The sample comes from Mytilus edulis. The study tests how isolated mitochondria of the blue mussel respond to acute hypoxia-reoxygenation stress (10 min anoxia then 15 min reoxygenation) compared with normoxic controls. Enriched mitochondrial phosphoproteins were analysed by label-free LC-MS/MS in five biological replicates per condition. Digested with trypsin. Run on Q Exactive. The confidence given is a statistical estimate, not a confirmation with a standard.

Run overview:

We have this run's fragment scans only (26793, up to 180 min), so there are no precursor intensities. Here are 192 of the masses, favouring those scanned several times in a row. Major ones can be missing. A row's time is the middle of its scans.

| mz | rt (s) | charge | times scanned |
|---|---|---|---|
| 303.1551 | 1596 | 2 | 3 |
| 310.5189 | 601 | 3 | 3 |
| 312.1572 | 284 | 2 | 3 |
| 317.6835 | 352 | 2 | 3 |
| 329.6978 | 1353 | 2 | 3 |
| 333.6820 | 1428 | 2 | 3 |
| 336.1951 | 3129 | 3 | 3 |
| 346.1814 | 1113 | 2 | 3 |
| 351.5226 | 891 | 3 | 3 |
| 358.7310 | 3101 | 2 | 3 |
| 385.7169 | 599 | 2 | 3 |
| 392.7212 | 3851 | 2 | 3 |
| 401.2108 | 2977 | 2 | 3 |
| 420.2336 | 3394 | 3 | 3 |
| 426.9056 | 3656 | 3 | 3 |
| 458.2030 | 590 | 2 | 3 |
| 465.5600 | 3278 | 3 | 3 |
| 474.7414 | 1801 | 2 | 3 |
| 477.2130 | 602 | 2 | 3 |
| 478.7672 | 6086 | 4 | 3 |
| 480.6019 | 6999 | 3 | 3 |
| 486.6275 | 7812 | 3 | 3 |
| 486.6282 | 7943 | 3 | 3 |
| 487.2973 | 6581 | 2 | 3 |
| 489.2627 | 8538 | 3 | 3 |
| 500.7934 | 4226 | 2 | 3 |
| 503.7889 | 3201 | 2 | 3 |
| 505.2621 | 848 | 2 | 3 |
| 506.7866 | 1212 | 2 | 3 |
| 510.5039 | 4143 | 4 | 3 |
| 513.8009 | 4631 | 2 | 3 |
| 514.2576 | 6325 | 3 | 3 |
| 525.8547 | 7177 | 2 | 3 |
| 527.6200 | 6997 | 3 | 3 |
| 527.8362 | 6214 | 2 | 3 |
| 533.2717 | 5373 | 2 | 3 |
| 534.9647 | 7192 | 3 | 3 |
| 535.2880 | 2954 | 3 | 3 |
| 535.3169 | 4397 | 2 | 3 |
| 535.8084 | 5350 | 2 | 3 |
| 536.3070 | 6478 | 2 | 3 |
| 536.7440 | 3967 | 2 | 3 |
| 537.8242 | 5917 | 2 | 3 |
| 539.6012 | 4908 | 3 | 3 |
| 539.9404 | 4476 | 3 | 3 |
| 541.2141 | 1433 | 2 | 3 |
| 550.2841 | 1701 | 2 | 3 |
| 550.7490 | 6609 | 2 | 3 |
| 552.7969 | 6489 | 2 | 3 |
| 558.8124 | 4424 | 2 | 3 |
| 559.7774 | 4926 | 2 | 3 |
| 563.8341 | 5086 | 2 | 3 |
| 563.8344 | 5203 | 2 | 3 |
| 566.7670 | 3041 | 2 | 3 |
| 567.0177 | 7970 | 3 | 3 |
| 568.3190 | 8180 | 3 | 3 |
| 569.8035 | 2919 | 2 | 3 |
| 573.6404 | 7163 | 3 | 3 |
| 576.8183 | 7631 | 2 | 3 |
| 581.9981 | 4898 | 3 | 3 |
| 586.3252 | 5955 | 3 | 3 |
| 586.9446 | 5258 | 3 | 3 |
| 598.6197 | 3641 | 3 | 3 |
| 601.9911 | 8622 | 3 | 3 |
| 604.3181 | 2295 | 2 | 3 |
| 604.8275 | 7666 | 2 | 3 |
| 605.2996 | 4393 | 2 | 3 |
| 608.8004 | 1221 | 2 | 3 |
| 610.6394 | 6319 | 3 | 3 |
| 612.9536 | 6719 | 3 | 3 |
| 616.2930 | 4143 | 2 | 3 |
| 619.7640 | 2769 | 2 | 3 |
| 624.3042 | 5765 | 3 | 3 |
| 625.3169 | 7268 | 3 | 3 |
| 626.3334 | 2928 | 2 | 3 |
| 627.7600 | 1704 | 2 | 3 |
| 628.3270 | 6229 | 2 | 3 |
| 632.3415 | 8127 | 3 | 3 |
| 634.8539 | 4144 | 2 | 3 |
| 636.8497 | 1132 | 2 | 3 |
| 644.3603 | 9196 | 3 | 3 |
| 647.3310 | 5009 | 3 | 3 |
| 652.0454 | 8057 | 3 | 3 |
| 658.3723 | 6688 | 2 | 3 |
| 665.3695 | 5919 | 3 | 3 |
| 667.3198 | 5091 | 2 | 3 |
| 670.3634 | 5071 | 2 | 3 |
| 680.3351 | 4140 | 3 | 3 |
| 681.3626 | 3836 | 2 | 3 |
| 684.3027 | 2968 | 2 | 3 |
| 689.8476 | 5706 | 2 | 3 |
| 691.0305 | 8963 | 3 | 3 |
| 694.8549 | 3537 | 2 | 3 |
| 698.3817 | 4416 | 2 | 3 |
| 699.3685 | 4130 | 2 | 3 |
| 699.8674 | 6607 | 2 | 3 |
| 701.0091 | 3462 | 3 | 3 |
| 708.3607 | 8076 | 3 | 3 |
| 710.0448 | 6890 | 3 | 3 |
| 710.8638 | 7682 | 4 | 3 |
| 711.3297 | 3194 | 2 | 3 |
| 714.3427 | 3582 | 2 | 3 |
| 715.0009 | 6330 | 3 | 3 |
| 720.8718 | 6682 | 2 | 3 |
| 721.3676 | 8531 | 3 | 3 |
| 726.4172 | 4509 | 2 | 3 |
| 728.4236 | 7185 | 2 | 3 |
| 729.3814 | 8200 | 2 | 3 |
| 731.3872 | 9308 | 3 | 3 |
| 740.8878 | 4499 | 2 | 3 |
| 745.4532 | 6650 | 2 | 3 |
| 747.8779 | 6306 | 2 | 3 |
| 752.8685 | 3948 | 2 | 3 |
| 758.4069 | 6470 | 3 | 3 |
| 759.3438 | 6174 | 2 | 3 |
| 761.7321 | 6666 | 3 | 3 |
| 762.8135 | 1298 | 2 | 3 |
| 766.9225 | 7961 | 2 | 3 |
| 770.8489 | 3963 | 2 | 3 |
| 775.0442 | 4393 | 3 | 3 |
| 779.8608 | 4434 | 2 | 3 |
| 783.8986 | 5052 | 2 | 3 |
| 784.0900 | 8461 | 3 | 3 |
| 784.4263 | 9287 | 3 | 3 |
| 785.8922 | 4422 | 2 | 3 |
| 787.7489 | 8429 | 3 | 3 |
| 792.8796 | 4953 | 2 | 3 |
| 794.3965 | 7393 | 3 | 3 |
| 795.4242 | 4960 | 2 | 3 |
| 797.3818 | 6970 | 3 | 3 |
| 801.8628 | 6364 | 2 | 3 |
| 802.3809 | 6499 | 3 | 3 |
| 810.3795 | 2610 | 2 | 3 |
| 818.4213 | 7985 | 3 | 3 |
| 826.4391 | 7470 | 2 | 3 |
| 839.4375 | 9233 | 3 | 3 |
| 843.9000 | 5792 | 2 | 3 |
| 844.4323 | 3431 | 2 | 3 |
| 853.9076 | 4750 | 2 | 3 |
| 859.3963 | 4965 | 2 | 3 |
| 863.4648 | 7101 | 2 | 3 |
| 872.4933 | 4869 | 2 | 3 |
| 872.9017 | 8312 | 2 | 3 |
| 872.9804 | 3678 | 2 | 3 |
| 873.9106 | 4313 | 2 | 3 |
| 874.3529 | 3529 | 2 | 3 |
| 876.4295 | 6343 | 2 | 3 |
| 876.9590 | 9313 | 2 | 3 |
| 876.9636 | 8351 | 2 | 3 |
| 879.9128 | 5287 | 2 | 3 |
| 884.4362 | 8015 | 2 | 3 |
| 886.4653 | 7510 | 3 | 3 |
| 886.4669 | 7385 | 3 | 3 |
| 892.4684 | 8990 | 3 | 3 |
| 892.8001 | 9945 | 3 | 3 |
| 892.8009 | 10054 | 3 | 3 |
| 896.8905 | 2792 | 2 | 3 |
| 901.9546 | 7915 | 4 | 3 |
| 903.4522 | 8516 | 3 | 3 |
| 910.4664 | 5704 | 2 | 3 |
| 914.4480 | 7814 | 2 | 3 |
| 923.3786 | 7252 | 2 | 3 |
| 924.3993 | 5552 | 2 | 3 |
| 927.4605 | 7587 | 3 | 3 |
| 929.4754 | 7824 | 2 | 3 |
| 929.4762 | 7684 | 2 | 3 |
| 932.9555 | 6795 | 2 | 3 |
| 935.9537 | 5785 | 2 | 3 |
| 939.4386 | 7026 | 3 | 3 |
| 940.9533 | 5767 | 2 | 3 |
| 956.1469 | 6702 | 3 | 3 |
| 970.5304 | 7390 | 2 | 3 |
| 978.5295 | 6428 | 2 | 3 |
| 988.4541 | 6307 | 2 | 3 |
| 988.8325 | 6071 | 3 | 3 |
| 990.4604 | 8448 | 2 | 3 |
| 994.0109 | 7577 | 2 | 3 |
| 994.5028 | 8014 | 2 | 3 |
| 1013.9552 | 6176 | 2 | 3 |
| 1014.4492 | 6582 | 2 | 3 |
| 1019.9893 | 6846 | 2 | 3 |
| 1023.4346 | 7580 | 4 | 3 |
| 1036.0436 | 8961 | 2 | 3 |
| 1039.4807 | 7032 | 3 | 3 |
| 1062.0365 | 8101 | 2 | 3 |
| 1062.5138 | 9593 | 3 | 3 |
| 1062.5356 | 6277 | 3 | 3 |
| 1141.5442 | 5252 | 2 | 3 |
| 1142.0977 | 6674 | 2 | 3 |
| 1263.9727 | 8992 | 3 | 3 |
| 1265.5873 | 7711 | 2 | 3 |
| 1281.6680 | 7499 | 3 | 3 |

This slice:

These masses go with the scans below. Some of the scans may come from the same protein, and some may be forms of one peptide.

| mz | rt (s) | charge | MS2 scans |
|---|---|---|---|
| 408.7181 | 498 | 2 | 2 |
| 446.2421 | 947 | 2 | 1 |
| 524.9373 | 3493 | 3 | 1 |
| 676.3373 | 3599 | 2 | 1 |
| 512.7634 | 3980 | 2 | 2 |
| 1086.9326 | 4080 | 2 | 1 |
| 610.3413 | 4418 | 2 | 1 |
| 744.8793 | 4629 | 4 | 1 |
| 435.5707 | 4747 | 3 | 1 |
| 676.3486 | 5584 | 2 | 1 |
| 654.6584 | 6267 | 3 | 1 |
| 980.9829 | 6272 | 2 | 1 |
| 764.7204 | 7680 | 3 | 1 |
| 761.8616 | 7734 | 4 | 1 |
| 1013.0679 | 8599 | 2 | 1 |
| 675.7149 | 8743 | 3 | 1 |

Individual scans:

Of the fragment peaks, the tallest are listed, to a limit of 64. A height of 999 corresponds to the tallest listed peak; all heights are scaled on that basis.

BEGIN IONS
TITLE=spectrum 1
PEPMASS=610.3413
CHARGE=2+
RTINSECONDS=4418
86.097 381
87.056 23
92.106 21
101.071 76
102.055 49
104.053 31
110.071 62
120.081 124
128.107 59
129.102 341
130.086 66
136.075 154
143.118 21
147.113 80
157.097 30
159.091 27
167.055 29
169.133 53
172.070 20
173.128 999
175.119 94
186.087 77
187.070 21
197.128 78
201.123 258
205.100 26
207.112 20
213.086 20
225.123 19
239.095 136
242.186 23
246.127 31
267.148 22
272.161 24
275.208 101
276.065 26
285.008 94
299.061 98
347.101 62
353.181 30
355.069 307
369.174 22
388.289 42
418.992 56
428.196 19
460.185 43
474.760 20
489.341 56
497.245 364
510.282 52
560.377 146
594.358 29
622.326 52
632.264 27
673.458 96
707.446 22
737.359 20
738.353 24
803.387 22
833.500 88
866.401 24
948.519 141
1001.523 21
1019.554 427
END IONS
Proposed peptide: SIADC[Carbamidomethyl]IATLKK, very strong
Source protein: ATP synthase subunit b (MEDL_26226, A0A8S3S1F7)
Fragment matches: imm. L/I at 86.10; y1-H2O+ at 129.10; y1-NH3+ at 130.09; y1+ at 147.11; a2+ at 173.13; int(AD) at 187.07; b2+ at 201.12; int(LK) at 242.19; b3+ at 272.16; y2+ at 275.21; int(DC[Carbamidomethyl]) at 276.07; int(ADC[Carbamidomethyl]) at 347.10; b4-H2O+ at 369.17; y3+ at 388.29; int(IADC[Carbamidomethyl]) at 460.19; y8++ at 474.76; y4+ at 489.34; y9++ at 510.28; y5+ at 560.38; y6+ at 673.46; y7+ at 833.50; y8+ at 948.52; y9+ at 1019.55

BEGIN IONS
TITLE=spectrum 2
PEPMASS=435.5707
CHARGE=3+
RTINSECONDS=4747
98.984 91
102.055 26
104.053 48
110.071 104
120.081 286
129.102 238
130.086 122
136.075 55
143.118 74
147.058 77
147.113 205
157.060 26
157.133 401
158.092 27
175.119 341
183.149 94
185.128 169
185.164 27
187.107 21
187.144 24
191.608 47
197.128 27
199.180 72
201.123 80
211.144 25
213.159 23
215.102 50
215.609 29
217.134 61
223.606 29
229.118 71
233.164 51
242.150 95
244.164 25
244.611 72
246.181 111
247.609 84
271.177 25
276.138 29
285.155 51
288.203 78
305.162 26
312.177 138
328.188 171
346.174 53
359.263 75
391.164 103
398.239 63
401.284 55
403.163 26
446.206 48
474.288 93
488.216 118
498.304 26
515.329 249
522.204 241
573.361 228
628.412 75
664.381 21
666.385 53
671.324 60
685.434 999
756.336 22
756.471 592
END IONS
Proposed peptide: M[Oxidation]KDMPIVDLVK, strong
Source protein: Proteasome subunit alpha type (MEDL_35177, A0A8S3STA3)
Fragment matches: imm. M at 104.05; y1-H2O+ at 129.10; y1-NH3+ at 130.09; y1+ at 147.11; y2+ at 246.18; b2+ at 276.14; y3+ at 359.26; b3+ at 391.16; y4+ at 474.29; b4+ at 522.20; y5+ at 573.36

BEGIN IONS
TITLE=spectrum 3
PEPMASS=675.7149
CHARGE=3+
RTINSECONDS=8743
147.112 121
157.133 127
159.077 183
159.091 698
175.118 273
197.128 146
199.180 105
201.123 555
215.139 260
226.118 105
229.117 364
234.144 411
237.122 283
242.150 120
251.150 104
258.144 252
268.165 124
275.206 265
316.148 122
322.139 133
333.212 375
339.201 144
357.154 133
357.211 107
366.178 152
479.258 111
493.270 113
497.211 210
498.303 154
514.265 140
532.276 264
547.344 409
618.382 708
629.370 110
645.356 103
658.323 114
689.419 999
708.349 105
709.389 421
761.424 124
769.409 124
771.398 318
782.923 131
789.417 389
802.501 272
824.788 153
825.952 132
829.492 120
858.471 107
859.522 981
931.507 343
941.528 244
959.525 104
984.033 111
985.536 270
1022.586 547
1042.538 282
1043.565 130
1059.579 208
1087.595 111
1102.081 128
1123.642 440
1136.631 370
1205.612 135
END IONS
Proposed peptide: TGVTGPYLLTYGLAATLVSK, very strong
Source protein: ATP synthase subunit b (MEDL_26226, A0A8S3S1F7)
Fragment matches: y1+ at 147.11; b2+ at 159.08; int(VT) at 201.12; y4-NH3++ at 215.14; y2+ at 234.14; int(GLA) at 242.15; b3+ at 258.14; int(TYG) at 322.14; y3+ at 333.21; int(LAAT) at 357.21; y5+ at 547.34; y6+ at 618.38; b7-H2O+ at 658.32; y7+ at 689.42; b8-H2O+ at 771.40; b8+ at 789.42; y8+ at 802.50; y9+ at 859.52; b10-H2O+ at 985.54; y10+ at 1022.59; y11+ at 1123.64; b12-H2O+ at 1205.61

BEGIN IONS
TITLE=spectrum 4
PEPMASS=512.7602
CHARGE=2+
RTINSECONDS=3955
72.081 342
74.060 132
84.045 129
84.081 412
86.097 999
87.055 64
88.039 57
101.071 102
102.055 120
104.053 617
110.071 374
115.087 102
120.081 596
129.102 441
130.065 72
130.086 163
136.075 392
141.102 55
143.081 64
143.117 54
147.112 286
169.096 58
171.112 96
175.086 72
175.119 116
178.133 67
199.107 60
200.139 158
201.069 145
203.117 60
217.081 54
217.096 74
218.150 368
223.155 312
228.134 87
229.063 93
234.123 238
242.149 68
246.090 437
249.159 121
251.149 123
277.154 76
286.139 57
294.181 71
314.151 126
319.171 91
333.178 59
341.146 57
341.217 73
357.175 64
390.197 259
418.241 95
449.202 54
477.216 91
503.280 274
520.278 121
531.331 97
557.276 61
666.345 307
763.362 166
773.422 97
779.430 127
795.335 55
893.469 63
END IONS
Proposed peptide: MNIYIGDAK, very strong
Source protein: SLC15A3_4 (MEDL_60537, A0A8S3UTB1)
Fragment matches: imm. K-NH3 at 84.08; imm. L/I at 86.10; imm. N at 87.06; imm. D at 88.04; imm. M at 104.05; y1-H2O+ at 129.10; y1-NH3+ at 130.09; imm. Y at 136.08; int(IG-CO) at 143.12; y1+ at 147.11; int(IG) at 171.11; y2-H2O+ at 200.14; y2+ at 218.15; int(NI) at 228.13; b2-NH3+ at 229.06; b2+ at 246.09; int(IY-CO) at 249.16; int(IY) at 277.15; int(IGD) at 286.14; y3+ at 333.18; int(IGDA) at 357.18; y4+ at 390.20; int(YIGD) at 449.20; y5+ at 503.28; y6+ at 666.35; y7+ at 779.43; y8+ at 893.47

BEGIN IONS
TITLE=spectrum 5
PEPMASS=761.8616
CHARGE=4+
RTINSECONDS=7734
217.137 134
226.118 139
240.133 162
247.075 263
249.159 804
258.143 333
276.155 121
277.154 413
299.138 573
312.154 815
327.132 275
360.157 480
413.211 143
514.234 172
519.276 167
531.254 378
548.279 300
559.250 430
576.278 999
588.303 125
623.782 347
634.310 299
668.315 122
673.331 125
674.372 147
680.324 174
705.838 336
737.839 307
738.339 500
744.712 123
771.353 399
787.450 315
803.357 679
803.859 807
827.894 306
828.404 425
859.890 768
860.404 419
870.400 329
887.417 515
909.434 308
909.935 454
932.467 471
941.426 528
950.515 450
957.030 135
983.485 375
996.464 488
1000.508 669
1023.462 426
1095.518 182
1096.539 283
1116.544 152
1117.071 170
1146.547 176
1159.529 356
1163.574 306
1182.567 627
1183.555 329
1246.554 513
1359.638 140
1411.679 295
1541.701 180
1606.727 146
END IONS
Proposed peptide: LANNYPVDLYYLMDLSYSM[Oxidation]KDDKEK, very strong
Source protein: Integrin beta (MEDL_31186, A0A8S3SKP9)
Fragment matches: int(MD) at 247.08; int(LY-CO) at 249.16; y2-H2O+ at 258.14; y2+ at 276.16; int(LY) at 277.15; int(YY-CO) at 299.14; int(PVD) at 312.15; int(YY) at 327.13; int(LMD) at 360.16; b4+ at 413.21; y4+ at 519.28; a5+ at 548.28; b5-NH3+ at 559.25; b5+ at 576.28; int(PVDLY) at 588.30; y10++ at 623.78; y5+ at 634.31; b6+ at 673.33; y11++ at 680.32; y12-CH4SO++ at 705.84; y12++ at 737.84; y12++ M+1 at 738.34; y13++ at 803.36; y13++ M+1 at 803.86; y14++ at 859.89; b8-NH3+ at 870.40; b8+ at 887.42; y7+ at 909.43; y8-CH4SO+ at 932.47; y15++ at 941.43; b9-NH3+ at 983.49; y8+ at 996.46; b9+ at 1000.51; b10-NH3+ at 1146.55; y9+ at 1159.53; b10+ at 1163.57; y10-CH4SO+ at 1182.57; y10+ at 1246.55; y11+ at 1359.64; y13-CH4SO+ at 1541.70

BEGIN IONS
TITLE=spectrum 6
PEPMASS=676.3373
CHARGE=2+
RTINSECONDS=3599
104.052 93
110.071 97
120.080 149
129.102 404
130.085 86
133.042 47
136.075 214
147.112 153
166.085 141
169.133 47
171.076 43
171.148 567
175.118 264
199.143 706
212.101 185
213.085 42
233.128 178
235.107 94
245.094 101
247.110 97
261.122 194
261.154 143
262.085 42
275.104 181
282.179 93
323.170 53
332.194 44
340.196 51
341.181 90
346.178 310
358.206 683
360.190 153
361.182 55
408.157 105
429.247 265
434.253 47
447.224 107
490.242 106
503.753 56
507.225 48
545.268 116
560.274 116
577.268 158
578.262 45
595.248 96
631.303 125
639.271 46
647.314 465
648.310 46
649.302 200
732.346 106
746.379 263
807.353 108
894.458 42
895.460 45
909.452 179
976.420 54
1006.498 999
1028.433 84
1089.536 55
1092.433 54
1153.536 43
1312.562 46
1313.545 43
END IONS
Proposed peptide: VVM[Oxidation]PYVSMAPNK, strong
Source protein: Integrin beta (MEDL_31186, A0A8S3SKP9)
Fragment matches: imm. M at 104.05; y1-H2O+ at 129.10; y1-NH3+ at 130.09; imm. Y at 136.08; y1+ at 147.11; a2+ at 171.15; b2+ at 199.14; int(PN) at 212.10; int(PY-CO) at 233.13; int(M[Oxidation]P) at 245.09; int(VM[Oxidation]) at 247.11; int(PY) at 261.12; y2+ at 261.15; b3-CH4SO+ at 282.18; y3-H2O+ at 340.20; y3-NH3+ at 341.18; b3+ at 346.18; y3+ at 358.21; int(PYV) at 360.19; int(M[Oxidation]PY) at 408.16; y4+ at 429.25; int(PYVS) at 447.22; y9++ at 503.75; int(VM[Oxidation]PY) at 507.23; y10-CH4SO++ at 545.27; y10++ at 577.27; int(PYVSM) at 578.26; y6+ at 647.31; int(PYVSMA) at 649.30; y7+ at 746.38; y8+ at 909.45; y9+ at 1006.50; y10-CH4SO+ at 1089.54; y10+ at 1153.54

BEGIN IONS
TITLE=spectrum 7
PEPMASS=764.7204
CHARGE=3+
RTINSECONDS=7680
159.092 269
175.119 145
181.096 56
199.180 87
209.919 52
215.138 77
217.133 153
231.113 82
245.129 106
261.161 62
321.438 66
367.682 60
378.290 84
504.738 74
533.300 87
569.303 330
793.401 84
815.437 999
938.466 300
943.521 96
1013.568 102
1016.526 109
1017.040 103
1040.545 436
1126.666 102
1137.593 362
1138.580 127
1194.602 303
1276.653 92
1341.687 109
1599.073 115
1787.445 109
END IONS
Proposed peptide: EEFTSIPFFGPPQPGQTGSIR, strong
Source protein: GPR158/179 extracellular domain-containing protein (MEDL_33437, A0A8S3SHR1)
Fragment matches: y1+ at 175.12; int(PF-CO) at 217.13; int(PF) at 245.13; y5+ at 533.30; y11++ at 569.30; y15++ at 793.40; y8+ at 815.44; y10+ at 1040.55; y11+ at 1137.59; y12+ at 1194.60; y13+ at 1341.69

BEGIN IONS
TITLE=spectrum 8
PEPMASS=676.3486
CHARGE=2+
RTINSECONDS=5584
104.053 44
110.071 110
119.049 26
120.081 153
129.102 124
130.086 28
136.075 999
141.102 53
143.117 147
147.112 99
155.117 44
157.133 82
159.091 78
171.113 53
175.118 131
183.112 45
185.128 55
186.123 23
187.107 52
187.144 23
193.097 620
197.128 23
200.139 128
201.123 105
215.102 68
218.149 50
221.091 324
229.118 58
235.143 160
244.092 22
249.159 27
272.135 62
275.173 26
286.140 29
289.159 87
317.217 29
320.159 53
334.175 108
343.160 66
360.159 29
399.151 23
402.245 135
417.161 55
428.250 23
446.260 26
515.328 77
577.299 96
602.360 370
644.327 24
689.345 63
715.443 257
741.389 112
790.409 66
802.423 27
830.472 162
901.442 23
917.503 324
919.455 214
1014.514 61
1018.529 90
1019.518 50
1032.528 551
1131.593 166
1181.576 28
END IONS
Proposed peptide: GLYVENVMEVAK, very strong
Source protein: ADCK (MEDL_39351, A0A8S3SXF7)
Fragment matches: imm. M at 104.05; y1-H2O+ at 129.10; y1-NH3+ at 130.09; imm. Y at 136.08; a2+ at 143.12; y1+ at 147.11; b2+ at 171.11; y2-H2O+ at 200.14; y2-NH3+ at 201.12; y2+ at 218.15; y3+ at 317.22; b3+ at 334.18; int(VEN) at 343.16; int(VME) at 360.16; y4-H2O+ at 428.25; y4+ at 446.26; y5+ at 577.30; y7+ at 790.41; y8-H2O+ at 901.44; y8+ at 919.46; y9+ at 1018.53; y10+ at 1181.58

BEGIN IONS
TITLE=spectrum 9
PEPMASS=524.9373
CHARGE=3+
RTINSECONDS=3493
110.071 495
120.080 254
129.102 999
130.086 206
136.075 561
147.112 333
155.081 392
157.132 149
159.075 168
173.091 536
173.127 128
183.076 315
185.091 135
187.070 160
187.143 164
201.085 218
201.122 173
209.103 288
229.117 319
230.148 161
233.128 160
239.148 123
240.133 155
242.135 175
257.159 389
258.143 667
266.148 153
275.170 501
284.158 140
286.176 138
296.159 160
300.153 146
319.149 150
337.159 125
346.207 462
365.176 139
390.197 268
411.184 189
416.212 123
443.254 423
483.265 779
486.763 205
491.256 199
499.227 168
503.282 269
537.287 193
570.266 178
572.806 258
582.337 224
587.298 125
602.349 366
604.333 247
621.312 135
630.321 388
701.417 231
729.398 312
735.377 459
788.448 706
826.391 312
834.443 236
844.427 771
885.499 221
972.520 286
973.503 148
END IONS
Proposed peptide: EALDATKDFVHAQK, very strong
Source protein: ATP synthase subunit b (MEDL_26226, A0A8S3S1F7)
Fragment matches: imm. H at 110.07; imm. F at 120.08; y1-H2O+ at 129.10; y1-NH3+ at 130.09; y1+ at 147.11; int(DA-CO) at 159.08; a2+ at 173.09; b2-H2O+ at 183.08; int(DA) at 187.07; b2+ at 201.09; int(LD-CO) at 201.12; int(HA) at 209.10; int(LD) at 229.12; int(TK) at 230.15; y4++ at 242.14; y2-H2O+ at 257.16; y2-NH3+ at 258.14; y2+ at 275.17; a3+ at 286.18; b3-H2O+ at 296.16; int(ALD) at 300.15; int(HAQ) at 337.16; y3+ at 346.21; b4-H2O+ at 411.18; int(DATK) at 416.21; y4+ at 483.27; y8++ at 486.76; int(DFVH) at 499.23; y9++ at 537.29; y10++ at 572.81; y5+ at 582.34; y11-H2O++ at 621.31; y11++ at 630.32; y6+ at 729.40; b8-H2O+ at 826.39; y7+ at 844.43; y8+ at 972.52
Probable second peptide in the scan: YPSVVIDQK (2+), giving y3+ at 390.20; y4+ at 503.28; y5+ at 602.35; y6+ at 701.42; y7+ at 788.45; y8+ at 885.50

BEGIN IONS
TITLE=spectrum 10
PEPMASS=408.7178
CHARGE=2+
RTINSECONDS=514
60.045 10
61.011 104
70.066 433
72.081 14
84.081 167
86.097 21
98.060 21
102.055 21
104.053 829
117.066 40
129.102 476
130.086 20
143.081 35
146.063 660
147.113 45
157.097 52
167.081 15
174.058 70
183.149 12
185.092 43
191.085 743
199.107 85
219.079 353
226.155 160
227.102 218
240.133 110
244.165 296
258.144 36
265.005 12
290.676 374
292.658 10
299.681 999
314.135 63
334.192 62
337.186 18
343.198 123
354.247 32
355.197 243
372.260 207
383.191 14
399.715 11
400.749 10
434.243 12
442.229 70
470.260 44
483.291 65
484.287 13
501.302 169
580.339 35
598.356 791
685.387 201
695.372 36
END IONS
Proposed peptide: MSPEKPK, very strong
Source protein: ATP synthase subunit b (MEDL_26226, A0A8S3S1F7)
Fragment matches: imm. S at 60.05; imm. P at 70.07; imm. K-NH3 at 84.08; imm. E at 102.06; imm. M at 104.05; y1-H2O+ at 129.10; y1-NH3+ at 130.09; y1+ at 147.11; int(SP-CO) at 157.10; int(SP-H2O) at 167.08; int(SP) at 185.09; a2+ at 191.09; int(PE-CO) at 199.11; b2+ at 219.08; y2-H2O+ at 226.16; int(PE) at 227.10; int(EK-H2O) at 240.13; y2+ at 244.17; int(EK) at 258.14; y5-H2O++ at 290.68; y5++ at 299.68; int(SPE) at 314.14; y6-H2O++ at 334.19; int(PEK-H2O) at 337.19; y6++ at 343.20; y3-H2O+ at 354.25; int(PEK) at 355.20; y3+ at 372.26; prec-H2O++ at 399.72; int(SPEK) at 442.23; y4-H2O+ at 483.29; y4+ at 501.30; y5-H2O+ at 580.34; y5+ at 598.36; y6+ at 685.39

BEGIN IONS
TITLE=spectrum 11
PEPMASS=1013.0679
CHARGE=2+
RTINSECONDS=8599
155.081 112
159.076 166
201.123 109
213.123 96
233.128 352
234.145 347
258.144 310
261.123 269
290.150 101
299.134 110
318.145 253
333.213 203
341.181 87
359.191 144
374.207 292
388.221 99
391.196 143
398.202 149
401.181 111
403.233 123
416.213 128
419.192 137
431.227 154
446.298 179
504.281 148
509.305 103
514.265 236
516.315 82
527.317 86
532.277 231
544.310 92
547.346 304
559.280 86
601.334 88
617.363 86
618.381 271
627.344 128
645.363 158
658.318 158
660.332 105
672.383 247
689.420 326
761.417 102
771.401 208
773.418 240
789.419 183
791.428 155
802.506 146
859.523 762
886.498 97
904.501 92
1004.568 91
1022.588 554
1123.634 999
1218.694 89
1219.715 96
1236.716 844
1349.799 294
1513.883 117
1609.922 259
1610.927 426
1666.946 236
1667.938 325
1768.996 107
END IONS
Same neutral mass as scan 3, at another charge, but 2 min earlier. Recurring here: that scan's y3+, y5+, y6+, y7+, y8+, y9+, y10+ and y11+.
Proposed peptide: TGVTGPYLLTYGLAATLVSK, very strong
Source protein: ATP synthase subunit b (MEDL_26226, A0A8S3S1F7)
Fragment matches: int(GP) at 155.08; b2+ at 159.08; int(VT) at 201.12; int(PY-CO) at 233.13; y2+ at 234.15; b3+ at 258.14; int(PY) at 261.12; int(GPY) at 318.15; y3+ at 333.21; b4-H2O+ at 341.18; b4+ at 359.19; int(PYL) at 374.21; a5+ at 388.22; b5-H2O+ at 398.20; b5+ at 416.21; int(TGPY) at 419.19; int(GPYL) at 431.23; y4+ at 446.30; y5+ at 547.35; y6+ at 618.38; b7-H2O+ at 658.32; y7-NH3+ at 672.38; y7+ at 689.42; a8+ at 761.42; b8-H2O+ at 771.40; b8+ at 789.42; y8+ at 802.51; y9+ at 859.52; y10+ at 1022.59; y11+ at 1123.63; y12-H2O+ at 1218.69; y12+ at 1236.72; y13+ at 1349.80; y15+ at 1609.92; y15+ M+1 at 1610.93; y16+ at 1666.95; y16+ M+1 at 1667.94

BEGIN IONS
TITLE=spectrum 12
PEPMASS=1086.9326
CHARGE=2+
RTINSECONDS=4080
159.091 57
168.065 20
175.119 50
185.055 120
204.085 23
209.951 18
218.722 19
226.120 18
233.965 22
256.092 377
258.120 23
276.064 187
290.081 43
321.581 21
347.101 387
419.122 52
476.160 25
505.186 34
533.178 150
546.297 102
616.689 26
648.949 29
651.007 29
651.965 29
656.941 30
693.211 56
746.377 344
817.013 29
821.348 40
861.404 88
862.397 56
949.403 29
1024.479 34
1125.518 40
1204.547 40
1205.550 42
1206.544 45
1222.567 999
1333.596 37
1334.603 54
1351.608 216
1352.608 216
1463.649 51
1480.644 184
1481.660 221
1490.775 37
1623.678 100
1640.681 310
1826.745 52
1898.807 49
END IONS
Proposed peptide: DC[Carbamidomethyl]AWC[Carbamidomethyl]EEPTYDAENKER, very strong
Source protein: Integrin beta (MEDL_31186, A0A8S3SKP9)
Fragment matches: imm. W at 159.09; y1+ at 175.12; b2+ at 276.06; int(C[Carbamidomethyl]E) at 290.08; b3+ at 347.10; int(C[Carbamidomethyl]EE) at 419.12; int(WC[Carbamidomethyl]E) at 476.16; a4+ at 505.19; b4+ at 533.18; y4+ at 546.30; b5+ at 693.21; y6+ at 746.38; y7+ at 861.40; y15++ at 949.40; y9+ at 1125.52; y10-H2O+ at 1204.55; y10-NH3+ at 1205.55; y10-NH3+ M+1 at 1206.54; y10+ at 1222.57; y11-H2O+ at 1333.60; y11-H2O+ M+1 at 1334.60; y11+ at 1351.61; y11+ M+1 at 1352.61; y12+ at 1480.64; y13+ at 1640.68; y14+ at 1826.75

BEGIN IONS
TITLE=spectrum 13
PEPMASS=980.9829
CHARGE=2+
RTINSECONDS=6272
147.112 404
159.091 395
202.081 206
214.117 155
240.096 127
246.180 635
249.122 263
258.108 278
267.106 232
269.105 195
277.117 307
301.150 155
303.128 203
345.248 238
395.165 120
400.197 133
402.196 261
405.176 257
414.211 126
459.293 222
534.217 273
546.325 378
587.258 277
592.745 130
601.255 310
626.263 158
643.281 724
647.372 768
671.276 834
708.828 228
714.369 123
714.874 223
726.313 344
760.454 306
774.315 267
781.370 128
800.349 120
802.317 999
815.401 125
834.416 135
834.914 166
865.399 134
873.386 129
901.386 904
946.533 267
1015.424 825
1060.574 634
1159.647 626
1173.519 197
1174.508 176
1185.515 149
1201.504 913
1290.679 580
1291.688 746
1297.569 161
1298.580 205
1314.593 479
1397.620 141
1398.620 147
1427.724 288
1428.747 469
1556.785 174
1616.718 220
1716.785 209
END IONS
Proposed peptide: FEQEHMVNWITSNVVK, very strong
Source protein: ATP synthase subunit b (MEDL_26226, A0A8S3S1F7)
Fragment matches: y1+ at 147.11; imm. W at 159.09; int(SN) at 202.08; int(VN) at 214.12; int(EQ-H2O) at 240.10; y2+ at 246.18; a2+ at 249.12; int(EQ) at 258.11; int(EH) at 267.11; int(HM) at 269.11; b2+ at 277.12; int(SNV) at 301.15; int(TSN) at 303.13; y3+ at 345.25; int(QEH) at 395.17; int(VNW) at 400.20; int(TSNV) at 402.20; b3+ at 405.18; int(NWI) at 414.21; y4+ at 459.29; b4+ at 534.22; y5+ at 546.33; b9-NH3++ at 592.75; b9++ at 601.26; a5+ at 643.28; y6+ at 647.37; b5+ at 671.28; y12++ at 714.37; y7+ at 760.45; b13-NH3++ at 800.35; b6+ at 802.32; y14-NH3++ at 834.42; y14-NH3++ M+1 at 834.91; a7+ at 873.39; b7+ at 901.39; y8+ at 946.53; b8+ at 1015.42; y9+ at 1060.57; y10+ at 1159.65; b9+ at 1201.50; y11+ at 1290.68; y11+ M+1 at 1291.69; b10-NH3+ at 1297.57; b10-NH3+ M+1 at 1298.58; b10+ at 1314.59; b11-H2O+ at 1397.62; b11-NH3+ at 1398.62; y13+ at 1556.79; b13+ at 1616.72

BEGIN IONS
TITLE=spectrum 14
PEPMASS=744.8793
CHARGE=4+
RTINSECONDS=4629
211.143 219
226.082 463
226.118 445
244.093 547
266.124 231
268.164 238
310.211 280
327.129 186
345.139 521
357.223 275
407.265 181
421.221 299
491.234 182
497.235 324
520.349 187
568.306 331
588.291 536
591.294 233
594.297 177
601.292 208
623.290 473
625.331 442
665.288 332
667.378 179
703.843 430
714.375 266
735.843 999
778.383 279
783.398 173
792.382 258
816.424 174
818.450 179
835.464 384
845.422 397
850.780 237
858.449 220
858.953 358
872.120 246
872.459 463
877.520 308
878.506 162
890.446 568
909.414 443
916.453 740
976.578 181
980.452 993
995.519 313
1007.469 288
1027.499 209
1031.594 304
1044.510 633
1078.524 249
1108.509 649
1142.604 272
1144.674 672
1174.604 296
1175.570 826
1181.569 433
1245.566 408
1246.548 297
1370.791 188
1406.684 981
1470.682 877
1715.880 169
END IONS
Proposed peptide: SSSTPAVGGDKPLPVLPQHQAMIEDM[Oxidation]VR, strong
Source protein: ATP synthase subunit b (MEDL_26226, A0A8S3S1F7)
Fragment matches: b3-H2O+ at 244.09; int(PAV) at 268.16; int(LPV) at 310.21; b4-H2O+ at 345.14; y3-CH4SO+ at 357.22; int(PLPV) at 407.27; y3+ at 421.22; int(PQHQ) at 491.23; int(PAVGGD) at 497.24; int(PLPVL) at 520.35; y5-CH4SO+ at 601.29; y10++ at 623.29; y5+ at 665.29; y12-CH4SO++ at 703.84; y6-CH4SO+ at 714.38; y12++ at 735.84; y13++ at 792.38; y7-CH4SO+ at 845.42; y15-CH4SO++ at 858.45; y15-CH4SO++ M+1 at 858.95; y24+++ at 872.12; y24+++ M+1 at 872.46; y15++ at 890.45; y7+ at 909.41; y8-CH4SO+ at 916.45; y8+ at 980.45; y17++ at 995.52; y9-CH4SO+ at 1044.51; y9+ at 1108.51; y10-CH4SO+ at 1181.57; y10+ at 1245.57; y12-CH4SO+ at 1406.68; y12+ at 1470.68; y15-CH4SO+ at 1715.88

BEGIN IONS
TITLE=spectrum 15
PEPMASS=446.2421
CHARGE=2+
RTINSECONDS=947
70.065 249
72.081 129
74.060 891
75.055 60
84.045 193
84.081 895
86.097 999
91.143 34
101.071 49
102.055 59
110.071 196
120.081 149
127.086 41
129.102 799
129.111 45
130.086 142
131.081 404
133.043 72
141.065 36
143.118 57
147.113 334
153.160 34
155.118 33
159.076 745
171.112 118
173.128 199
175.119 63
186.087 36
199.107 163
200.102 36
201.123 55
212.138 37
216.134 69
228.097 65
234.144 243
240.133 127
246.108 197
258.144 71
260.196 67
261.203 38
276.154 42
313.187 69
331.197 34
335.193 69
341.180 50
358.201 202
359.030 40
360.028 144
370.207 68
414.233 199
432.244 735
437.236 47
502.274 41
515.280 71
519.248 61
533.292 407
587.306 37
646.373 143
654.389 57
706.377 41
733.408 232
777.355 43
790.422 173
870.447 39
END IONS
Proposed peptide: TGSLTPTSK, very strong
Source protein: Integrin beta (MEDL_31186, A0A8S3SKP9)
Fragment matches: imm. P at 70.07; a1+ at 74.06; imm. K-NH3 at 84.08; imm. L/I at 86.10; y1-H2O+ at 129.10; y1-NH3+ at 130.09; a2+ at 131.08; b2-H2O+ at 141.07; y1+ at 147.11; b2+ at 159.08; int(TP-CO) at 171.11; int(SL-CO) at 173.13; int(TP) at 199.11; int(SL) at 201.12; y2-H2O+ at 216.13; b3-H2O+ at 228.10; y2+ at 234.14; b3+ at 246.11; y5-H2O++ at 258.14; y3+ at 335.19; b4-H2O+ at 341.18; y7-H2O++ at 358.20; y4-H2O+ at 414.23; y4+ at 432.24; prec-H2O++ at 437.24; y5-H2O+ at 515.28; y5+ at 533.29; y6+ at 646.37; y7+ at 733.41; y8+ at 790.42

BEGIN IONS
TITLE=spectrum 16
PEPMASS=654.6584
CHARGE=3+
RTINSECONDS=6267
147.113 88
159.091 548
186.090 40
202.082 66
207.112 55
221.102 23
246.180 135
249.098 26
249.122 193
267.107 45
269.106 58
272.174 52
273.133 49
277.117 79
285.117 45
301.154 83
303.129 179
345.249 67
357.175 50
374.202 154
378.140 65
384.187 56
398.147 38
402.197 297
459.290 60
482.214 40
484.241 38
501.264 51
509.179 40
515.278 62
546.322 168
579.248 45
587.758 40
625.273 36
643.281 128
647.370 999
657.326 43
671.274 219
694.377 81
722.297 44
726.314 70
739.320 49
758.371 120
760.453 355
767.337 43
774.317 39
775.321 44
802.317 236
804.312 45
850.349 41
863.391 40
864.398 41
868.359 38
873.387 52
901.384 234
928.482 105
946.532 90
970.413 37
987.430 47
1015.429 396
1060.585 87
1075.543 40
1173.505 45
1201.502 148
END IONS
Proposed peptide: FEQEHMVNWITSNVVK isolated at M+1, very strong
Source protein: ATP synthase subunit b (MEDL_26226, A0A8S3S1F7)
Fragment matches: y1+ at 147.11; imm. W at 159.09; int(SN) at 202.08; y2+ at 246.18; int(EH-H2O) at 249.10; a2+ at 249.12; int(EH) at 267.11; int(HM) at 269.11; b2+ at 277.12; int(TSN-H2O) at 285.12; int(TSN) at 303.13; y3+ at 345.25; int(EHM) at 398.15; int(TSNV) at 402.20; y4+ at 459.29; int(HMVN) at 482.21; y5+ at 546.32; a5+ at 643.28; y6+ at 647.37; b5+ at 671.27; y7+ at 760.45; a6+ at 774.32; a6+ M+1 at 775.32; b6+ at 802.32; a7+ at 873.39; b7+ at 901.38; y8+ at 946.53; a8+ at 987.43; b8+ at 1015.43; a9+ at 1173.51; b9+ at 1201.50

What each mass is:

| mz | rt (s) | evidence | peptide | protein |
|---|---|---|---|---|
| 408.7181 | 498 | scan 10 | MSPEKPK | ATP synthase subunit b (A0A8S3S1F7) |
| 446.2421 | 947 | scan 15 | TGSLTPTSK | Integrin beta (A0A8S3SKP9) |
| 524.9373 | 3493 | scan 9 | EALDATKDFVHAQK | ATP synthase subunit b (A0A8S3S1F7) |
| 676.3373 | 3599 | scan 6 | VVM[Oxidation]PYVSMAPNK | Integrin beta (A0A8S3SKP9) |
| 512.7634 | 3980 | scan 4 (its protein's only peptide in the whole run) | MNIYIGDAK | SLC15A3_4 (A0A8S3UTB1) (rests on one peptide) |
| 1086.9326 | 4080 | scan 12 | DC[Carbamidomethyl]AWC[Carbamidomethyl]EEPTYDAENKER | Integrin beta (A0A8S3SKP9) |
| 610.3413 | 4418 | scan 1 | SIADC[Carbamidomethyl]IATLKK | ATP synthase subunit b (A0A8S3S1F7) |
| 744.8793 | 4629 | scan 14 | SSSTPAVGGDKPLPVLPQHQAMIEDM[Oxidation]VR | ATP synthase subunit b (A0A8S3S1F7) |
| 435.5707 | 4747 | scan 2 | M[Oxidation]KDMPIVDLVK | Proteasome subunit alpha type (A0A8S3STA3) |
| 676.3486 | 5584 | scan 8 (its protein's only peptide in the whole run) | GLYVENVMEVAK | ADCK (A0A8S3SXF7) (rests on one peptide) |
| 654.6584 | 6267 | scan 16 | FEQEHMVNWITSNVVK isolated at M+1 | ATP synthase subunit b (A0A8S3S1F7) |
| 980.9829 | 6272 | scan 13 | FEQEHMVNWITSNVVK | ATP synthase subunit b (A0A8S3S1F7) |
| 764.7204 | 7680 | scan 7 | EEFTSIPFFGPPQPGQTGSIR | GPR158/179 extracellular domain-containing protein (A0A8S3SHR1) |
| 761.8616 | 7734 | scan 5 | LANNYPVDLYYLMDLSYSM[Oxidation]KDDKEK | Integrin beta (A0A8S3SKP9) |
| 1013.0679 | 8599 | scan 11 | TGVTGPYLLTYGLAATLVSK | ATP synthase subunit b (A0A8S3S1F7) |
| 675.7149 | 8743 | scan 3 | TGVTGPYLLTYGLAATLVSK | ATP synthase subunit b (A0A8S3S1F7) |

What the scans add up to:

- Scans 1, 3, 9, 10, 11, 13, 14 and 16: 6 peptides of ATP synthase subunit b (MEDL_26226, A0A8S3S1F7). These scans cover residues 30-57, 80-86, 104-123, 192-205, 244-259 and 269-279 of its 288 residues.
- Scans 5, 6, 12 and 15: 4 peptides of Integrin beta (MEDL_31186, A0A8S3SKP9). These scans cover residues 51-59, 77-93, 158-182 and 212-223 of its 232 residues.